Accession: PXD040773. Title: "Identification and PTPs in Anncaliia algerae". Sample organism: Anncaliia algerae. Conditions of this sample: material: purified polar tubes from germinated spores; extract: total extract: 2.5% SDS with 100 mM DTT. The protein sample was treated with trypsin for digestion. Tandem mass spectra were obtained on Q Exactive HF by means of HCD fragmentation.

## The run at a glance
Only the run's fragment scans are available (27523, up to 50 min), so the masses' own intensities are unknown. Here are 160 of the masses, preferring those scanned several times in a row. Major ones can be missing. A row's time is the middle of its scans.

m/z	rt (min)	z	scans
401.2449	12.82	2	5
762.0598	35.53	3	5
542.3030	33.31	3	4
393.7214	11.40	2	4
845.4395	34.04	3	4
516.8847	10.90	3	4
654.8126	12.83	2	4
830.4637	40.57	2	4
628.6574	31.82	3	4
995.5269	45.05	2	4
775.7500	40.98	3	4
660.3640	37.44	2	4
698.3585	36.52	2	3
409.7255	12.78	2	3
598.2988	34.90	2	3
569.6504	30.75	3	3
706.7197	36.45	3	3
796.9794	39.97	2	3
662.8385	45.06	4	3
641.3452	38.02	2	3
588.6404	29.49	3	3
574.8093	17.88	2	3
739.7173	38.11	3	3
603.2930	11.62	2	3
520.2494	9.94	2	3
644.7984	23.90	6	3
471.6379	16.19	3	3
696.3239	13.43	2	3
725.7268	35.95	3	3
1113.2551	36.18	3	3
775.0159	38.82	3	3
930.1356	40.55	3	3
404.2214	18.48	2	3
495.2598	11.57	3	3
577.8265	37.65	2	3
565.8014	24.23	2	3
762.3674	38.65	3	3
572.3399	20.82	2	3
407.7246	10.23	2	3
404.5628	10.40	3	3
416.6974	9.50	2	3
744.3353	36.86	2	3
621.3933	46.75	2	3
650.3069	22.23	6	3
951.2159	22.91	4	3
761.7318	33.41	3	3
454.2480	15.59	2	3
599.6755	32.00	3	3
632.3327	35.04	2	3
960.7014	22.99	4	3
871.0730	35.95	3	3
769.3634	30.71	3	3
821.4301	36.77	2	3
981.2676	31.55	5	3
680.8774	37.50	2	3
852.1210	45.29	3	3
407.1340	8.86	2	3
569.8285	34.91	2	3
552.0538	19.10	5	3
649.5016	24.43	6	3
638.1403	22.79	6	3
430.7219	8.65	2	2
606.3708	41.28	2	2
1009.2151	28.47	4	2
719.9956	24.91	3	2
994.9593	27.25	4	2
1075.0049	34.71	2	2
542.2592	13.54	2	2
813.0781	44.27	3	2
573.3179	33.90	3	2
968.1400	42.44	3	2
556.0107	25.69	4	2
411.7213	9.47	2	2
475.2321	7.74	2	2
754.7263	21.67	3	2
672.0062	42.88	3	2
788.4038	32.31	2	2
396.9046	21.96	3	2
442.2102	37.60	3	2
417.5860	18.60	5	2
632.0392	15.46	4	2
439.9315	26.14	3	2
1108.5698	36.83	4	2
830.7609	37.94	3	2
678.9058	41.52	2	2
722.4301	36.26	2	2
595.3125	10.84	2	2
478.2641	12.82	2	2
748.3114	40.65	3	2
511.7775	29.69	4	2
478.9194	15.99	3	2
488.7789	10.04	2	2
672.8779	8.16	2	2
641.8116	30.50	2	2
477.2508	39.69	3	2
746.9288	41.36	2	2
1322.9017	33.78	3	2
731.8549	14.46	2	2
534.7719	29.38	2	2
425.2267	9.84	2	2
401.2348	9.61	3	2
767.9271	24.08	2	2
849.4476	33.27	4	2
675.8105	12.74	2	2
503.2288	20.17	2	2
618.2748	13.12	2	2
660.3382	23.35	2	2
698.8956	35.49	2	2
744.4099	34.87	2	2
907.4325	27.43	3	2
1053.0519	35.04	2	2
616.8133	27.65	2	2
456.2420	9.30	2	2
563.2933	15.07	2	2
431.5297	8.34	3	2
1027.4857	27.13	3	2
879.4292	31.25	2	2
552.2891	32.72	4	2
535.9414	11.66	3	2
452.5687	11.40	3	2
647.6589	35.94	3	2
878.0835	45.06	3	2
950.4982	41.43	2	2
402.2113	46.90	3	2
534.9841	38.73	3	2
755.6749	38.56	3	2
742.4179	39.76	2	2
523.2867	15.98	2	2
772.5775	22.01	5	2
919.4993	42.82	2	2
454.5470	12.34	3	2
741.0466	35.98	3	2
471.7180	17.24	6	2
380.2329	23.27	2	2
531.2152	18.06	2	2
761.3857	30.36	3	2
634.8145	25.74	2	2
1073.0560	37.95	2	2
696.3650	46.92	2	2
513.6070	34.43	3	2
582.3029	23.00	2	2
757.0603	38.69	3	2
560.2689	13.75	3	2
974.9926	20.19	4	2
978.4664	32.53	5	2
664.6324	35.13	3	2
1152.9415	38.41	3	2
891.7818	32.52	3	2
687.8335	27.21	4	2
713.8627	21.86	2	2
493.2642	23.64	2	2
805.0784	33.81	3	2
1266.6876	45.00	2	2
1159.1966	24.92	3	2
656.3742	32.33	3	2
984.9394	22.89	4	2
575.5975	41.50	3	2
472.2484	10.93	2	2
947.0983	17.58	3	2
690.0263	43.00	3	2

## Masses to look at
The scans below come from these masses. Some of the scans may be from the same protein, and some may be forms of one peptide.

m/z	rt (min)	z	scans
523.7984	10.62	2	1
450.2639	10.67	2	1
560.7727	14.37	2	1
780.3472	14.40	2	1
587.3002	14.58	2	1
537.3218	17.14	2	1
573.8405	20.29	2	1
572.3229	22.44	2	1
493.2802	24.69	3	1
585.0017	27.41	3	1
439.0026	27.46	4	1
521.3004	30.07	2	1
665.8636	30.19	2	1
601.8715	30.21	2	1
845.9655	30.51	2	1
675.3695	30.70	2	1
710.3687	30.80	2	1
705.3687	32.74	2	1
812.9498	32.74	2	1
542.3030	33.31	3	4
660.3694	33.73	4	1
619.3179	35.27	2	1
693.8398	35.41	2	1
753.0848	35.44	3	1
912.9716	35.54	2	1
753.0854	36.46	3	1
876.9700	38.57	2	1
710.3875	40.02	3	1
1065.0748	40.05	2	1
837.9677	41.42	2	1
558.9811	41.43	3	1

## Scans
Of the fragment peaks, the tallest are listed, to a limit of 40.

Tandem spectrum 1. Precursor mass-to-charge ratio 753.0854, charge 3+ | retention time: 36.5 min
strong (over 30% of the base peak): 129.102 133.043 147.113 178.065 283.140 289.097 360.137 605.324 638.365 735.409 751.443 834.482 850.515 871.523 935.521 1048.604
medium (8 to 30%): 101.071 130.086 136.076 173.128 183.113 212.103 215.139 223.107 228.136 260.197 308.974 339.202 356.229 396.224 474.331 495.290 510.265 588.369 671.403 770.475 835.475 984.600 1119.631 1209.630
Best hit: KLNPNALVC[Carbamidomethyl]QALTVM[Oxidation]NTIIK
Estimated confidence: 0.99
Assigned peaks: 101.071 imm(Q) | 129.102 y1-H2O | 130.086 y1-NH3 | 133.043 imm(C(cam)) | 147.113 y1 | 212.103 internal-NP | 215.139 internal-LT | 228.136 internal-LN | 260.197 y2 | 283.140 internal-PNA | 289.097 internal-C[Carbamidomethyl]Q | 339.202 b3-NH3 | 356.229 b3 | 360.137 internal-C[Carbamidomethyl]QA | 396.224 internal-PNAL | 474.331 y4 | 495.290 internal-PNALV | 588.369 y5 | 605.324 b11 2+ | 638.365 b6 | 735.409 y6 | 751.443 b7 | 770.475 y7-CH4SO | 834.482 y7 | 850.515 b8 | 871.523 y8-CH4SO | 935.521 y8 | 1048.604 y9 | 1119.631 y10 | 1209.630 b11

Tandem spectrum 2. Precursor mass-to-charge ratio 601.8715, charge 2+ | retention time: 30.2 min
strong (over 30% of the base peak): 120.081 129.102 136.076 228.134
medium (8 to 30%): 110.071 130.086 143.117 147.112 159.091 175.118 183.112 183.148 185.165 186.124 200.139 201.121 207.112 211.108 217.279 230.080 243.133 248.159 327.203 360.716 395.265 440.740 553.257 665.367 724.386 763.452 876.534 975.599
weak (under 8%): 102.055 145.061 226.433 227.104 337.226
Best hit: INVLTTSLLTK
Estimated confidence: 0.99
Assigned peaks: 129.102 y1-H2O | 130.086 y1-NH3 | 147.112 y1 | 183.112 internal-SL-H2O | 200.139 a2 | 201.121 internal-SL | 211.108 b2-NH3 | 228.134 b2 | 248.159 y2 | 327.203 b3 | 763.452 y7 | 876.534 y8 | 975.599 y9

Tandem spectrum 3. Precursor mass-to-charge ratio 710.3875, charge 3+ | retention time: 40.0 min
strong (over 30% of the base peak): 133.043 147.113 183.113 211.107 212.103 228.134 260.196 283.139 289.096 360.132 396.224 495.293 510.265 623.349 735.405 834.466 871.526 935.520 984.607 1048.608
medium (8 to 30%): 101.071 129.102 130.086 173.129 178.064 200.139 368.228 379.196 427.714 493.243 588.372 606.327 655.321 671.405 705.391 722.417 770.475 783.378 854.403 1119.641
Compared with scan 1, the neutral mass is about 128.09 Da lighter. The peaks in common include scan 1's y1, y2, y5, y6, y7, y8, y9 and y10. Moved by the same mass: that scan's b3 to 228.134 (b2 here), b6 to 510.265 (b5 here), b7 to 623.349 (b6 here), b8 to 722.417 (b7 here).
Best hit: LNPNALVC[Carbamidomethyl]QALTVM[Oxidation]NTIIK
Estimated confidence: 0.99
Assigned peaks: 101.071 imm(Q) | 129.102 y1-H2O | 130.086 y1-NH3 | 133.043 imm(C(cam)) | 147.113 y1 | 200.139 a2 | 211.107 b2-NH3 | 212.103 internal-NP | 228.134 b2 | 260.196 y2 | 283.139 internal-PNA | 289.096 internal-C[Carbamidomethyl]Q | 360.132 internal-C[Carbamidomethyl]QA | 396.224 internal-PNAL | 493.243 b5-NH3 | 495.293 internal-PNALV | 510.265 b5 | 588.372 y5 | 606.327 b6-NH3 | 623.349 b6 | 655.321 internal-PNALVC[Carbamidomethyl] | 671.405 y6-CH4SO | 705.391 b7-NH3 | 722.417 b7 | 735.405 y6 | 770.475 y7-CH4SO | 834.466 y7 | 871.526 y8-CH4SO | 935.520 y8 | 984.607 y9-CH4SO | 1048.608 y9 | 1119.641 y10

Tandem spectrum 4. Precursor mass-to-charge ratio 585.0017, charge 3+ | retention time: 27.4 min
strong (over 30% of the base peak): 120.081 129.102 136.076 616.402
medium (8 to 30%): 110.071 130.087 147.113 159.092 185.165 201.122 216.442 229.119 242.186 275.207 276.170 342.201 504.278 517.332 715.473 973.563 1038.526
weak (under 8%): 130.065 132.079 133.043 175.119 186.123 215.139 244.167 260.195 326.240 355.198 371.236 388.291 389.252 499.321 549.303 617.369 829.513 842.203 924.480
Best hit: FKIDLYGSNVVEIKK
Estimated confidence: 0.99
Assigned peaks: 120.081 imm(F) | 129.102 y1-H2O | 130.087 y1-NH3 | 136.076 imm(Y) | 147.113 y1 | 186.123 b3-H2O 2+ | 201.122 internal-ID-CO | 229.119 internal-ID | 242.186 internal-KI | 275.207 y2 | 276.170 b2 | 342.201 internal-IDL | 388.291 y3 | 389.252 b3 | 499.321 y4-H2O | 504.278 b4 | 517.332 y4 | 616.402 y5 | 617.369 b5 | 715.473 y6 | 829.513 y7 | 924.480 b8 | 973.563 y9 | 1038.526 b9

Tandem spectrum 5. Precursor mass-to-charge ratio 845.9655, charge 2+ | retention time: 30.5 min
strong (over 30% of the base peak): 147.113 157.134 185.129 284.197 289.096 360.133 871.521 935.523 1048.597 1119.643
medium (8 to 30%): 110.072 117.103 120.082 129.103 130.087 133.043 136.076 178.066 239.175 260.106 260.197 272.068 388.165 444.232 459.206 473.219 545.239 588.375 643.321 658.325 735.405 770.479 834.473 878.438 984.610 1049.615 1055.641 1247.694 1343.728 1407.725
Compared with scan 3, the neutral mass is about 438.22 Da lighter. The peaks in common include scan 3's y1, y2, y5, y6, y7, y8, y9 and y10. Shifted by that mass: scan 3's b6 to 185.129 (b2 here), b7 to 284.197 (b3 here).
Best hit: ALVC[Carbamidomethyl]QALTVM[Oxidation]NTIIK
Estimated confidence: 0.99
Assigned peaks: 129.103 y1-H2O | 130.087 y1-NH3 | 133.043 imm(C(cam)) | 147.113 y1 | 157.134 a2 | 185.129 b2 | 260.106 internal-VC[Carbamidomethyl] | 260.197 y2 | 284.197 b3 | 289.096 internal-C[Carbamidomethyl]Q | 360.133 internal-C[Carbamidomethyl]QA | 388.165 internal-VC[Carbamidomethyl]Q | 444.232 b4 | 473.219 internal-C[Carbamidomethyl]QAL | 588.375 y5 | 643.321 b6 | 735.405 y6 | 770.479 y7-CH4SO | 834.473 y7 | 871.521 y8-CH4SO | 935.523 y8 | 984.610 y9-CH4SO | 1048.597 y9 | 1055.641 y10-CH4SO | 1119.643 y10 | 1247.694 y11 | 1343.728 y12-CH4SO | 1407.725 y12

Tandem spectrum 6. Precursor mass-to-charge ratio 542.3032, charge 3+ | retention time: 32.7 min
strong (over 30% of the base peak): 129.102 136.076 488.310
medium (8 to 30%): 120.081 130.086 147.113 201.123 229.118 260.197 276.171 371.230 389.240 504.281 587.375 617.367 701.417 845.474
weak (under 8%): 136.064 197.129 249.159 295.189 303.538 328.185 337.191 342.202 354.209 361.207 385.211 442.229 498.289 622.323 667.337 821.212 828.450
Relative to scan 4, this peptide measures about 128.10 Da lighter. The peaks in common include scan 4's b2, b4, b5 and y1. Shifted by that mass: scan 4's y3 to 260.197 (y2 here), y4 to 389.240 (y3 here), y5 to 488.310 (y4 here), y6 to 587.375 (y5 here), y7 to 701.417 (y6 here).
Best hit: FKIDLYGSNVVEIK
Estimated confidence: 0.99
Assigned peaks: 120.081 imm(F) | 129.102 y1-H2O | 130.086 y1-NH3 | 136.076 imm(Y) | 147.113 y1 | 201.123 internal-ID-CO | 229.118 internal-ID | 260.197 y2 | 276.171 b2 | 328.185 internal-VVE | 342.202 internal-IDL | 371.230 y3-H2O | 389.240 y3 | 442.229 internal-NVVE | 488.310 y4 | 504.281 b4 | 587.375 y5 | 617.367 b5 | 701.417 y6 | 828.450 y8-NH3 | 845.474 y8

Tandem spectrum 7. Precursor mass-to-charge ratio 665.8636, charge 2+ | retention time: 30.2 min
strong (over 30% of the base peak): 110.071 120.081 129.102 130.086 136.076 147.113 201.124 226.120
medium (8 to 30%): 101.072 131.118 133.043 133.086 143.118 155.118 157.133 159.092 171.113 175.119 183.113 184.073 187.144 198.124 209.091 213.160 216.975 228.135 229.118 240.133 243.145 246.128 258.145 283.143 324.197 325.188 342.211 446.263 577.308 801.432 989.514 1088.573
Best hit: NKVDDLLSAVEK
Estimated confidence: 0.90
Assigned peaks: 129.102 y1-H2O | 130.086 y1-NH3 | 147.113 y1 | 226.120 b2-NH3 | 243.145 b2 | 258.145 y2-H2O | 324.197 b3-H2O | 325.188 b3-NH3 | 342.211 b3 | 446.263 y4 | 989.514 y9 | 1088.573 y10

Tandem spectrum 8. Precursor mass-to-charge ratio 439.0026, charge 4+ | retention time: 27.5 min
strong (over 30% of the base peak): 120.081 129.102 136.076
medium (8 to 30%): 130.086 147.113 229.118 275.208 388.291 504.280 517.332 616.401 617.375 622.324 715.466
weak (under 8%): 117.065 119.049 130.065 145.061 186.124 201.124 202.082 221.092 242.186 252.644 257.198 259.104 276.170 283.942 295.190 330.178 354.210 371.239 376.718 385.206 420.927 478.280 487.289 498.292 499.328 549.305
The same neutral mass as scan 4, in a different charge state and at about the same time. Recurring here: that scan's b2, b4, y1, y2, y3, y4, y5 and y6.
Best hit: FKIDLYGSNVVEIKK
Estimated confidence: 0.99
Assigned peaks: 117.065 internal-GS-CO | 120.081 imm(F) | 129.102 y1-H2O | 130.086 y1-NH3 | 136.076 imm(Y) | 145.061 internal-GS | 147.113 y1 | 186.124 b3-H2O 2+ | 201.124 internal-ID-CO | 202.082 internal-SN | 221.092 internal-YG | 229.118 internal-ID | 242.186 internal-KI | 252.644 b4 2+ | 257.198 y2-H2O | 259.104 internal-GSN | 275.208 y2 | 276.170 b2 | 371.239 b3-H2O | 388.291 y3 | 478.280 y9-H2O 2+ | 487.289 y9 2+ | 499.328 y4-H2O | 504.280 b4 | 517.332 y4 | 616.401 y5 | 715.466 y6

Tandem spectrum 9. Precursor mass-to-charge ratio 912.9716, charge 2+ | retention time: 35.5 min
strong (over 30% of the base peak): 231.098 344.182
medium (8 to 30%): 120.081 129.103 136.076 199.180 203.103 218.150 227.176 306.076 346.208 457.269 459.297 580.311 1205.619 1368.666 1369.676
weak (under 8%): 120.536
Best hit: TELIYFNDQEILQAK
Estimated confidence: 0.99
Assigned peaks: 120.081 imm(F) | 129.103 y1-H2O | 136.076 imm(Y) | 199.180 internal-LI-CO | 203.103 a2 | 218.150 y2 | 227.176 internal-LI | 231.098 b2 | 344.182 b3 | 346.208 y3 | 457.269 b4 | 459.297 y4 | 1205.619 y10 | 1368.666 y11 | 1369.676 y11 iso1

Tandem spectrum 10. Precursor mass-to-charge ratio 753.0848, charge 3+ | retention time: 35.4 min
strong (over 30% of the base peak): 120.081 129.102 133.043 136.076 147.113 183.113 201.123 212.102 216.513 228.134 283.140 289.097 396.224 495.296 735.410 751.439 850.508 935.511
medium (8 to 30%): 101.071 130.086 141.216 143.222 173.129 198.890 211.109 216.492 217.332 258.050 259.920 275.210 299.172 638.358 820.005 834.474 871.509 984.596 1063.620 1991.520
The same precursor as scan 1. Recurring here: scan 1's b6, b7, b8, y1, y6, y7 and y8.
Best hit: KLNPNALVC[Carbamidomethyl]QALTVM[Oxidation]NTIIK
Estimated confidence: 0.90
Assigned peaks: 101.071 imm(Q) | 129.102 y1-H2O | 130.086 y1-NH3 | 133.043 imm(C(cam)) | 147.113 y1 | 283.140 internal-PNA | 299.172 internal-NAL | 396.224 internal-PNAL | 638.358 b6 | 735.410 y6 | 751.439 b7 | 834.474 y7 | 850.508 b8 | 935.511 y8

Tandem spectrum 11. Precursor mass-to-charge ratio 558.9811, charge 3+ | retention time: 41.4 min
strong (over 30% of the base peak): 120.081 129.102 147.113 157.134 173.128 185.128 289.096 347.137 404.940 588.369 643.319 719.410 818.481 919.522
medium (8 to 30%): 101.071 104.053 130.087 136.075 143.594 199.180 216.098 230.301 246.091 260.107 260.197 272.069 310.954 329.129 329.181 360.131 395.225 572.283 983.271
Against scan 5, the neutral mass is about 15.99 Da lighter. Shared peaks include that scan's b2, b6, y1, y2 and y5. Shifted by that mass: scan 5's y6 to 719.410, y7 to 818.481, y8 to 919.522.
Best hit: ALVC[Carbamidomethyl]QALTVMNTIIK
Estimated confidence: 0.99
Assigned peaks: 101.071 imm(Q) | 104.053 imm(M) | 129.102 y1-H2O | 130.087 y1-NH3 | 147.113 y1 | 157.134 a2 | 185.128 b2 | 216.098 internal-NT | 246.091 internal-MN | 260.107 internal-VC[Carbamidomethyl] | 260.197 y2 | 289.096 internal-C[Carbamidomethyl]Q | 329.129 internal-MNT-H2O | 329.181 internal-NTI | 347.137 internal-MNT | 360.131 internal-C[Carbamidomethyl]QA | 572.283 b5 | 588.369 y5 | 643.319 b6 | 719.410 y6 | 818.481 y7 | 919.522 y8

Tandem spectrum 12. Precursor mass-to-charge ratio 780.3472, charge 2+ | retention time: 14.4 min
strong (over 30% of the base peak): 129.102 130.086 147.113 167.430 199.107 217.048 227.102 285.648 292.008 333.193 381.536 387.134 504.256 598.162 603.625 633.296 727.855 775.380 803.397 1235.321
Best hit: PEC[Carbamidomethyl]NQQAVEGNWK
Estimated confidence: 0.99
Assigned peaks: 129.102 y1-H2O | 130.086 y1-NH3 | 147.113 y1 | 199.107 a2 | 227.102 b2 | 333.193 y2 | 387.134 b3 | 504.256 y4 | 633.296 y5 | 803.397 y7

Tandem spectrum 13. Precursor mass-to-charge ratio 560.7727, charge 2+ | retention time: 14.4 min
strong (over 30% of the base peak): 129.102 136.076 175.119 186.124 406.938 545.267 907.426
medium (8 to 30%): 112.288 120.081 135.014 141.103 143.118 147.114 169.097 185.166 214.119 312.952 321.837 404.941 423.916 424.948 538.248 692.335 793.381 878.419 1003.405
Best hit: NVNTFSPEGR
Estimated confidence: 0.99
Assigned peaks: 120.081 imm(F) | 175.119 y1 | 186.124 a2 | 214.119 b2 | 545.267 y5 | 692.335 y6 | 793.381 y7 | 907.426 y8

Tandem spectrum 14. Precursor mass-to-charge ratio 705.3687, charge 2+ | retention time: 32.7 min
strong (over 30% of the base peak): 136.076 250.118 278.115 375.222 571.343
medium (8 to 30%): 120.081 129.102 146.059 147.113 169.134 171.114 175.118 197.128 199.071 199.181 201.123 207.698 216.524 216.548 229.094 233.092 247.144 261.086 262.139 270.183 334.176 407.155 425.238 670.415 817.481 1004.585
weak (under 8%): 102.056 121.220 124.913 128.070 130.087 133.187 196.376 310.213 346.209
Best hit: NYESVFVPVIDK
Estimated confidence: 0.99
Assigned peaks: 102.056 imm(E) | 120.081 imm(F) | 129.102 y1-H2O | 130.087 y1-NH3 | 136.076 imm(Y) | 147.113 y1 | 169.134 internal-VP-CO | 197.128 internal-VP | 247.144 internal-VF | 250.118 a2 | 261.086 b2-NH3 | 262.139 y2 | 278.115 b2 | 310.213 internal-PVI | 334.176 internal-SVF | 346.209 internal-VFV | 375.222 y3 | 407.155 b3 | 425.238 internal-PVID | 571.343 y5 | 670.415 y6 | 817.481 y7

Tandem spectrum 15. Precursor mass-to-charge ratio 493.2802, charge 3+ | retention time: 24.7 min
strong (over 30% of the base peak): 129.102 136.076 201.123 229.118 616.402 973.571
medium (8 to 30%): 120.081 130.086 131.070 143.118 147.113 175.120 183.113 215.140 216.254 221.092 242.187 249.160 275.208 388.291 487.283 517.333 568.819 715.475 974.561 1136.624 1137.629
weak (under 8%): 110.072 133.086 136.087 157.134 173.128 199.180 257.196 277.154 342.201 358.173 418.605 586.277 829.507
Against scan 8, the neutral mass is about 275.16 Da lighter. The peaks in common include that scan's y1, y2, y3, y4, y5, y6 and y9 2+. Shifted by that mass: that scan's b4 to 229.118 (b2 here).
Best hit: IDLYGSNVVEIKK
Estimated confidence: 0.99
Assigned peaks: 129.102 y1-H2O | 130.086 y1-NH3 | 136.076 imm(Y) | 147.113 y1 | 201.123 a2 | 221.092 internal-YG | 229.118 b2 | 242.187 internal-IK | 249.160 internal-LY-CO | 257.196 y2-H2O | 275.208 y2 | 277.154 internal-LY | 342.201 b3 | 358.173 internal-GSNV | 388.291 y3 | 487.283 y9 2+ | 517.333 y4 | 568.819 y10 2+ | 616.402 y5 | 715.475 y6 | 829.507 y7 | 973.571 y9 | 1136.624 y10 | 1137.629 y10 iso1

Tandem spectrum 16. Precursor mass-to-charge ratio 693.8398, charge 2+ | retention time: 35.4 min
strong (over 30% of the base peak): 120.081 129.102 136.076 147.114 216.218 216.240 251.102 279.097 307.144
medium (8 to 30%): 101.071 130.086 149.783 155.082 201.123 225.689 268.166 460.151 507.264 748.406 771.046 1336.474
Best hit: DYVNFLQTVC[Carbamidomethyl]K
Estimated confidence: 0.99
Assigned peaks: 101.071 imm(Q) | 120.081 imm(F) | 129.102 y1-H2O | 130.086 y1-NH3 | 136.076 imm(Y) | 147.114 y1 | 201.123 internal-TV | 251.102 a2 | 279.097 b2 | 307.144 y2 | 507.264 y4 | 748.406 y6

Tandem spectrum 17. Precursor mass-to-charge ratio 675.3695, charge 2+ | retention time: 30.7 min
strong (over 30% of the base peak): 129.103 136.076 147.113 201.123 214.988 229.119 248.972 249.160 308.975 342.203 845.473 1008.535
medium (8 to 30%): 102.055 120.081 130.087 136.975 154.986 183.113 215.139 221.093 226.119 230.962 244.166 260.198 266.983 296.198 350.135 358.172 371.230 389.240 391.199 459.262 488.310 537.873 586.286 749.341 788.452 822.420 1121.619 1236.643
Against scan 15, this peptide measures about 128.09 Da lighter. Recurring here: scan 15's b2, b3 and y1. Shifted by that mass: that scan's y3 to 260.198 (y2 here), y4 to 389.240 (y3 here), y5 to 488.310 (y4 here), y9 to 845.473 (y8 here), y10 to 1008.535 (y9 here).
Best hit: IDLYGSNVVEIK
Estimated confidence: 0.99
Assigned peaks: 102.055 imm(E) | 129.103 y1-H2O | 130.087 y1-NH3 | 136.076 imm(Y) | 147.113 y1 | 201.123 a2 | 221.093 internal-YG | 229.119 b2 | 260.198 y2 | 342.203 b3 | 358.172 internal-GSNV | 371.230 y3-H2O | 389.240 y3 | 488.310 y4 | 788.452 y7 | 845.473 y8 | 1008.535 y9 | 1121.619 y10 | 1236.643 y11

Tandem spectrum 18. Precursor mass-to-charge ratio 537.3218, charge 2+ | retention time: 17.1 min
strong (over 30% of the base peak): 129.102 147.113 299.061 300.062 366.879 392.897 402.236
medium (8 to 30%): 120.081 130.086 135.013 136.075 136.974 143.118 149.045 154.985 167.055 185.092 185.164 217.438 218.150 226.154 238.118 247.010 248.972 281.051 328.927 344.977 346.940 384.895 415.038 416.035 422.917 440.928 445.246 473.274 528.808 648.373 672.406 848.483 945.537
Best hit: KPSLFVPSAK
Estimated confidence: 0.99
Assigned peaks: 120.081 imm(F) | 129.102 y1-H2O | 130.086 y1-NH3 | 147.113 y1 | 218.150 y2 | 226.154 b2 | 402.236 y4 | 445.246 internal-PSLF | 473.274 y9 2+ | 528.808 parent-NH3 2+ | 648.373 y6 | 672.406 b6 | 848.483 y8 | 945.537 y9

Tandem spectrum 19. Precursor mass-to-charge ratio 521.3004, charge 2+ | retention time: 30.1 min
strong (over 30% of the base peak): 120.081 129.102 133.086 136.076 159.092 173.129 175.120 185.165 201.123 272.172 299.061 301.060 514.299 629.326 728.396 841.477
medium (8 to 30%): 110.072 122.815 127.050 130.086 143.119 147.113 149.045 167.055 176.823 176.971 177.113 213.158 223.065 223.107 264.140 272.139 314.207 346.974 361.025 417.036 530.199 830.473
Best hit: SILVDLEPR
Estimated confidence: 0.99
Assigned peaks: 173.129 a2 | 175.120 y1 | 201.123 b2 | 272.172 y2 | 314.207 b3 | 514.299 y4 | 629.326 y5 | 728.396 y6 | 841.477 y7

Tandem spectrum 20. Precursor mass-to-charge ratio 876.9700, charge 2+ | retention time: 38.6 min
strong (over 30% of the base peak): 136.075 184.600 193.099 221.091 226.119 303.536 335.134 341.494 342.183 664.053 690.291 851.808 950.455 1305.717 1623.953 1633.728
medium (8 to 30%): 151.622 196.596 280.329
Best hit: GYNIPMLVIGGGGYTIK
Estimated confidence: 0.60
Assigned peaks: 136.075 imm(Y) | 193.099 a2 | 221.091 b2 | 335.134 b3 | 342.183 internal-IPM | 1305.717 y13

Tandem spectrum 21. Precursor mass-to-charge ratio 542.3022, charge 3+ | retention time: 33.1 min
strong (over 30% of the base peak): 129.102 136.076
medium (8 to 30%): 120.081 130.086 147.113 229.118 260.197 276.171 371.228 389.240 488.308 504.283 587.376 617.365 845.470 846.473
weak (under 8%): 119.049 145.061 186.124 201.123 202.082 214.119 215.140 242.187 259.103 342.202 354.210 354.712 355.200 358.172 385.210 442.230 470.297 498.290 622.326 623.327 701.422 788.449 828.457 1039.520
The same precursor as scan 6 and at about the same time. Recurring here: scan 6's b5, y1, y2, y3, y4, y5, y6 and y8.
Best hit: FKIDLYGSNVVEIK
Estimated confidence: 0.99
Assigned peaks: 120.081 imm(F) | 129.102 y1-H2O | 130.086 y1-NH3 | 136.076 imm(Y) | 145.061 internal-GS | 147.113 y1 | 186.124 b3-H2O 2+ | 201.123 internal-ID-CO | 202.082 internal-SN | 214.119 internal-NV | 229.118 internal-ID | 242.187 y2-H2O | 259.103 internal-GSN | 260.197 y2 | 276.171 b2 | 342.202 internal-IDL | 358.172 internal-GSNV | 371.228 y3-H2O | 389.240 y3 | 442.230 internal-NVVE | 470.297 y4-H2O | 488.308 y4 | 504.283 b4 | 587.376 y5 | 617.365 b5 | 701.422 y6 | 788.449 y7 | 845.470 y8 | 846.473 y8 iso1

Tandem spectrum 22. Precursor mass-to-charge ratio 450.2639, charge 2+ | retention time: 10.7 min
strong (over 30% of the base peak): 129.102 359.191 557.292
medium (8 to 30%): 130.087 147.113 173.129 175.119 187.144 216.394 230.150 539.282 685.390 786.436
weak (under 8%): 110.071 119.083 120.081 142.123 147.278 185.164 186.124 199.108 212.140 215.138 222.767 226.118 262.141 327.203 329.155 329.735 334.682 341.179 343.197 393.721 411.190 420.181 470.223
Best hit: ITKPTPDK
Estimated confidence: 0.99
Assigned peaks: 129.102 y1-H2O | 130.087 y1-NH3 | 147.113 y1 | 187.144 a2 | 199.108 internal-PT | 212.140 internal-TK-H2O | 215.138 b2 | 230.150 internal-TK | 262.141 y2 | 327.203 internal-TKP | 334.682 y6-NH3 2+ | 341.179 y3-H2O | 343.197 y6 2+ | 359.191 y3 | 393.721 y7 2+ | 539.282 y5-H2O | 557.292 y5 | 685.390 y6 | 786.436 y7

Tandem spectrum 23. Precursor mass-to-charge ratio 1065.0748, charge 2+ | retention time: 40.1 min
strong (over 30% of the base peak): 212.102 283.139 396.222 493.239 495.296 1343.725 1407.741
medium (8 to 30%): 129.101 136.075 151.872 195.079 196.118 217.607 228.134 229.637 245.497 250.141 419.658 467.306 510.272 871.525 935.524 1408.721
Same neutral mass as scan 3, in a different charge state and at about the same time. The peaks in common include scan 3's b2, b5 and y8.
Best hit: LNPNALVC[Carbamidomethyl]QALTVM[Oxidation]NTIIK
Estimated confidence: 0.60
Assigned peaks: 129.101 y1-H2O | 228.134 b2 | 283.139 internal-PNA | 396.222 internal-PNAL | 493.239 b5-NH3 | 495.296 internal-PNALV | 510.272 b5 | 871.525 y8-CH4SO | 935.524 y8 | 1407.741 y12

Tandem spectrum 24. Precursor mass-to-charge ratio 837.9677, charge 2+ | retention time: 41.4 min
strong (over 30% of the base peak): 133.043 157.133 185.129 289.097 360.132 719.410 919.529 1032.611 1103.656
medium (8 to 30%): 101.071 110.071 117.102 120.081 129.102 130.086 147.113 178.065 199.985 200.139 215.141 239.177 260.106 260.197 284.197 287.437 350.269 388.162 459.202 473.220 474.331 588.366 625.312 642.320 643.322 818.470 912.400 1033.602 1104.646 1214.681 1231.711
The same neutral mass as scan 11, at another charge and at about the same time. Recurring here: that scan's b2, b6, y1, y2, y5, y6, y7 and y8.
Best hit: ALVC[Carbamidomethyl]QALTVMNTIIK
Estimated confidence: 0.99
Assigned peaks: 101.071 imm(Q) | 129.102 y1-H2O | 130.086 y1-NH3 | 133.043 imm(C(cam)) | 147.113 y1 | 157.133 a2 | 185.129 b2 | 215.141 internal-LT | 260.106 internal-VC[Carbamidomethyl] | 260.197 y2 | 284.197 b3 | 289.097 internal-C[Carbamidomethyl]Q | 360.132 internal-C[Carbamidomethyl]QA | 388.162 internal-VC[Carbamidomethyl]Q | 459.202 internal-VC[Carbamidomethyl]QA | 473.220 internal-C[Carbamidomethyl]QAL | 474.331 y4 | 588.366 y5 | 625.312 b6-H2O | 643.322 b6 | 719.410 y6 | 818.470 y7 | 919.529 y8 | 1032.611 y9 | 1103.656 y10 | 1214.681 y11-NH3 | 1231.711 y11

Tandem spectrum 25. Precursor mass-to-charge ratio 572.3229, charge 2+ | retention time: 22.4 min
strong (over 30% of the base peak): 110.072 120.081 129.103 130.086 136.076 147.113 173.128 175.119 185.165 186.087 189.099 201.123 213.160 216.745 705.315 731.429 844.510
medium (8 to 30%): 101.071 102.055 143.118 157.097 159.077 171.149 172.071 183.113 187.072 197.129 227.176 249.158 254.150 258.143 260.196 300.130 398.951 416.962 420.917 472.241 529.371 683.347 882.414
Best hit: GGGQLSDVGIIK
Estimated confidence: 0.99
Assigned peaks: 101.071 imm(Q) | 129.103 y1-H2O | 130.086 y1-NH3 | 147.113 y1 | 172.071 b3 | 260.196 y2 | 300.130 b4 | 529.371 y5 | 731.429 y7 | 844.510 y8

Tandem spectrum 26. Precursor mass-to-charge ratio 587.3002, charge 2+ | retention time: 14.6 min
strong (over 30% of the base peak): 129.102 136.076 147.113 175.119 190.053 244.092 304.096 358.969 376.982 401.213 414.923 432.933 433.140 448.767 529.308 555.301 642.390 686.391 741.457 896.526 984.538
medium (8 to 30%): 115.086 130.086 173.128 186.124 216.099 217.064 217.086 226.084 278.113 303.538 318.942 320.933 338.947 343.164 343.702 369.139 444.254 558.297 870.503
Best hit: [Acetyl]-M[Oxidation]NEVLKPER
Estimated confidence: 0.99
Assigned peaks: 175.119 y1 | 190.053 b1 | 304.096 b2 | 369.139 b3-CH4SO | 401.213 y3 | 433.140 b3 | 529.308 y4 | 555.301 parent-CH4SO 2+ | 642.390 y5 | 741.457 y6 | 870.503 y7 | 984.538 y8

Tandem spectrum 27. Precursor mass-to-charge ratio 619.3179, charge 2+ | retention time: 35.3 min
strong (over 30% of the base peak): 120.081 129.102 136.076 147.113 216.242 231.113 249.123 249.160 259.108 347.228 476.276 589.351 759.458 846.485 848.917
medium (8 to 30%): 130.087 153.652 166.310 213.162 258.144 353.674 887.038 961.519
Best hit: EFDSGLLESLK
Estimated confidence: 0.99
Assigned peaks: 120.081 imm(F) | 129.102 y1-H2O | 130.087 y1-NH3 | 147.113 y1 | 249.123 a2 | 258.144 internal-SGL | 259.108 b2-H2O | 347.228 y3 | 476.276 y4 | 589.351 y5 | 759.458 y7 | 846.485 y8 | 961.519 y9

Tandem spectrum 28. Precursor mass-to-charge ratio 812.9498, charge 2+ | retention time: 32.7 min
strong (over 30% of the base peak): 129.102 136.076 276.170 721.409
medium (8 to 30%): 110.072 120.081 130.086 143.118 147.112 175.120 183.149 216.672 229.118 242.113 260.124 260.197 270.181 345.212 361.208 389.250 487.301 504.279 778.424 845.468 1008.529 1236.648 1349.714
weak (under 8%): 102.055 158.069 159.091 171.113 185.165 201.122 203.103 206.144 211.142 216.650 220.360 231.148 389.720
The same neutral mass as scan 21, at another charge and at about the same time. Recurring here: that scan's b2, b4, y1, y2 and y8.
Best hit: FKIDLYGSNVVEIK
Estimated confidence: 0.99
Assigned peaks: 102.055 imm(E) | 120.081 imm(F) | 129.102 y1-H2O | 130.086 y1-NH3 | 136.076 imm(Y) | 147.112 y1 | 260.197 y2 | 276.170 b2 | 389.250 b3 | 504.279 b4 | 845.468 y8 | 1008.529 y9 | 1236.648 b11 | 1349.714 y12

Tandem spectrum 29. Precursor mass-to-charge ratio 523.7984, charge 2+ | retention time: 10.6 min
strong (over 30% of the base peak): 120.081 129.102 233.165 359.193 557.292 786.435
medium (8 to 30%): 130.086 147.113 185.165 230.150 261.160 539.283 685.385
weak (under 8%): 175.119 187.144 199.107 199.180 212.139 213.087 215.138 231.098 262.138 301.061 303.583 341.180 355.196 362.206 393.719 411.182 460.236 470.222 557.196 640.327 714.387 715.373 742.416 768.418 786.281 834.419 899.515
Against scan 22, this peptide measures about 147.07 Da heavier. The peaks in common include scan 22's y1, y2, y3, y5, y6, y7 and y7 2+. Shifted by that mass: scan 22's b2 to 362.206 (b3 here).
Best hit: FITKPTPDK
Estimated confidence: 0.99
Assigned peaks: 120.081 imm(F) | 129.102 y1-H2O | 130.086 y1-NH3 | 147.113 y1 | 187.144 internal-IT-CO | 199.107 internal-PT | 212.139 internal-TK-H2O | 213.087 internal-PD | 215.138 internal-IT | 230.150 internal-TK | 233.165 a2 | 261.160 b2 | 262.138 y2 | 341.180 y3-H2O | 359.193 y3 | 362.206 b3 | 393.719 y7 2+ | 460.236 y4 | 539.283 y5-H2O | 557.292 y5 | 685.385 y6 | 768.418 b7-NH3 | 786.435 y7 | 899.515 y8

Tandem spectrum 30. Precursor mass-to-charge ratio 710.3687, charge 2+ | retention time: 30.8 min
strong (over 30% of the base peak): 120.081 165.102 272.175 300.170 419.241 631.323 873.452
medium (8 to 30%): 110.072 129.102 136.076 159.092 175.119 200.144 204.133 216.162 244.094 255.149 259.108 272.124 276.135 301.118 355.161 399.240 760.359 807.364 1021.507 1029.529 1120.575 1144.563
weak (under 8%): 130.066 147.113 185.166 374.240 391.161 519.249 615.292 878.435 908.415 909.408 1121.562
Best hit: WIVITGC[Carbamidomethyl]TDGIGK
Estimated confidence: 0.99
Assigned peaks: 129.102 y1-H2O | 147.113 y1 | 159.092 imm(W) | 204.133 y2 | 272.175 a2 | 300.170 b2 | 374.240 y4 | 399.240 b3 | 807.364 y8 | 908.415 y9 | 1021.507 y10 | 1120.575 y11

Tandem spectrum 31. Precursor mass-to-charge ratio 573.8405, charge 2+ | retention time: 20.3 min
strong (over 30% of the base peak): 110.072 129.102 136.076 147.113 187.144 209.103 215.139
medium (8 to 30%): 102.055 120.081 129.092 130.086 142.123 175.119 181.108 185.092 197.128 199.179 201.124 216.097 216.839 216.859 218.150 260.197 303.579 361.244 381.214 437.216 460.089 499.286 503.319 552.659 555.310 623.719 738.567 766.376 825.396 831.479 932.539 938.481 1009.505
Best hit: ITTGGTLAATLK
Estimated confidence: 0.99
Assigned peaks: 129.102 y1-H2O | 130.086 y1-NH3 | 147.113 y1 | 187.144 a2 | 197.128 b2-H2O | 215.139 b2 | 216.097 internal-TGG | 260.197 y2 | 361.244 y3 | 503.319 y5 | 932.539 y10

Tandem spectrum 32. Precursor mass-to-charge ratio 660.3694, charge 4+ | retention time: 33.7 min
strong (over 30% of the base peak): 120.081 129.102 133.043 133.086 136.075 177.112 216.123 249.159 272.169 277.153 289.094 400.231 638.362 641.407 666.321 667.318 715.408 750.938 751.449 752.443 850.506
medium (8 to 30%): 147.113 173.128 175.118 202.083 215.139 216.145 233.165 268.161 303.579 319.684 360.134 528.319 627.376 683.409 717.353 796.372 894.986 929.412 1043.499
Against scan 1, the neutral mass is about 381.21 Da heavier. Shared peaks include that scan's b6, b7 and b8. Moved by the same mass: scan 1's y1 to 528.319 (y4 here), y2 to 641.407 (y5 here).
Best hit: KLNPNALVC[Carbamidomethyl]QALTVM[Oxidation]NTIIKQPR
Estimated confidence: 0.90
Assigned peaks: 133.043 imm(C(cam)) | 175.118 y1 | 272.169 y2 | 319.684 b6 2+ | 360.134 internal-C[Carbamidomethyl]QA | 400.231 y3 | 528.319 y4 | 638.362 b6 | 641.407 y5 | 683.409 y12-CH4SO 2+ | 715.408 y12 2+ | 750.938 y13 2+ | 751.449 b7 | 850.506 b8 | 894.986 y15 2+

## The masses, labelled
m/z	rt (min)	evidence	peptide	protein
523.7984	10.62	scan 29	FITKPTPDK	Polar tube protein 2 (A0A059EWU7)
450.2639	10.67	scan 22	ITKPTPDK	Polar tube protein 2 (A0A059EWU7)
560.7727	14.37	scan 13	NVNTFSPEGR	Proteasome subunit alpha type (A0A059F4V9)
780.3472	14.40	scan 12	PEC[Carbamidomethyl]NQQAVEGNWK	Polar tube protein 2 (A0A059EWU7)
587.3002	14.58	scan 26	[Acetyl]-M[Oxidation]NEVLKPER	Small ribosomal subunit protein uS10 domain-containing protein (A0A059EZZ7)
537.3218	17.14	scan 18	KPSLFVPSAK	Uncharacterized protein (A0A059F0M3)
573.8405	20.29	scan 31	ITTGGTLAATLK	Histone deacetylase (A0A059F2H3)
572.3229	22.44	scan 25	GGGQLSDVGIIK	Alanyl-tRNA synthetase class IIc N-terminal domain-containing protein (A0A059F1N1)
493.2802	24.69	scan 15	IDLYGSNVVEIKK	Polar tube protein 2 (A0A059EWU7)
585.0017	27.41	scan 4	FKIDLYGSNVVEIKK	Polar tube protein 2 (A0A059EWU7)
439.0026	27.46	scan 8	FKIDLYGSNVVEIKK	Polar tube protein 2 (A0A059EWU7)
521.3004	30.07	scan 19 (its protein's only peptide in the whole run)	SILVDLEPR	Tubulin gamma chain (A0A059F0S5) (rests on one peptide)
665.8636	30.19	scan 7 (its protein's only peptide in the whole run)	NKVDDLLSAVEK	DNA-directed RNA polymerase RpoA/D/Rpb3-type domain-containing protein (A0A059EYD9) (rests on one peptide)
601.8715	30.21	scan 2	INVLTTSLLTK	Uncharacterized protein (A0A059F0M3)
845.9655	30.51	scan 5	ALVC[Carbamidomethyl]QALTVM[Oxidation]NTIIK	Polar tube protein 2 (A0A059EWU7)
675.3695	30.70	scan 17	IDLYGSNVVEIK	Polar tube protein 2 (A0A059EWU7)
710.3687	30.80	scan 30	WIVITGC[Carbamidomethyl]TDGIGK	Uncharacterized protein (A0A059F0M3)
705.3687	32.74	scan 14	NYESVFVPVIDK	Histone deacetylase (A0A059F2H3)
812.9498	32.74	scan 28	FKIDLYGSNVVEIK	Polar tube protein 2 (A0A059EWU7)
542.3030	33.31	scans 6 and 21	FKIDLYGSNVVEIK	Polar tube protein 2 (A0A059EWU7)
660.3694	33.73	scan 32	KLNPNALVC[Carbamidomethyl]QALTVM[Oxidation]NTIIKQPR	Polar tube protein 2 (A0A059EWU7)
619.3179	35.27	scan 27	EFDSGLLESLK	Proteasome subunit alpha type (A0A059F4V9)
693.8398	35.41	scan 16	DYVNFLQTVC[Carbamidomethyl]K	Histone deacetylase (A0A059F2H3)
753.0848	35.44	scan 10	KLNPNALVC[Carbamidomethyl]QALTVM[Oxidation]NTIIK	Polar tube protein 2 (A0A059EWU7)
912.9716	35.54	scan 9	TELIYFNDQEILQAK	Alanyl-tRNA synthetase class IIc N-terminal domain-containing protein (A0A059F1N1)
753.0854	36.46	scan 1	KLNPNALVC[Carbamidomethyl]QALTVM[Oxidation]NTIIK	Polar tube protein 2 (A0A059EWU7)
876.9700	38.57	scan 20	GYNIPMLVIGGGGYTIK (uncertain)	Histone deacetylase (A0A059F2H3), if the peptide is right
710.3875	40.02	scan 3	LNPNALVC[Carbamidomethyl]QALTVM[Oxidation]NTIIK	Polar tube protein 2 (A0A059EWU7)
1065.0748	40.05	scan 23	LNPNALVC[Carbamidomethyl]QALTVM[Oxidation]NTIIK (uncertain)	Polar tube protein 2 (A0A059EWU7), if the peptide is right
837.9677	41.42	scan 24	ALVC[Carbamidomethyl]QALTVMNTIIK	Polar tube protein 2 (A0A059EWU7)
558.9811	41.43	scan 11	ALVC[Carbamidomethyl]QALTVMNTIIK	Polar tube protein 2 (A0A059EWU7)

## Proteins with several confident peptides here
- Scans 1, 3, 4, 5, 6, 8, 10, 11, 12, 15, 17, 21, 22, 24, 28, 29 and 32: 11 peptides of Polar tube protein 2 (H312_03393, A0A059EWU7). These scans cover residues 99-111, 138-146 and 150-187 of its 308 residues. Scan 23 may belong here too.
- Scans 2, 18 and 30: 3 peptides of Uncharacterized protein (H312_01878, A0A059F0M3). These scans cover residues 57-69, 155-165 and 233-242 of its 301 residues.
- Scans 9 and 25: 2 peptides of Alanyl-tRNA synthetase class IIc N-terminal domain-containing protein (H312_01536, A0A059F1N1). These scans cover residues 2-16 and 40-51 of its 220 residues.
- Scans 13 and 27: 2 peptides of Proteasome subunit alpha type (H312_00351, A0A059F4V9). These scans cover residues 7-16 and 185-195 of its 235 residues.
- Scans 14, 16 and 31: 3 peptides of Histone deacetylase (H312_01150, A0A059F2H3). These scans cover residues 64-74, 105-116 and 229-240 of its 412 residues. Scan 20 may belong here too.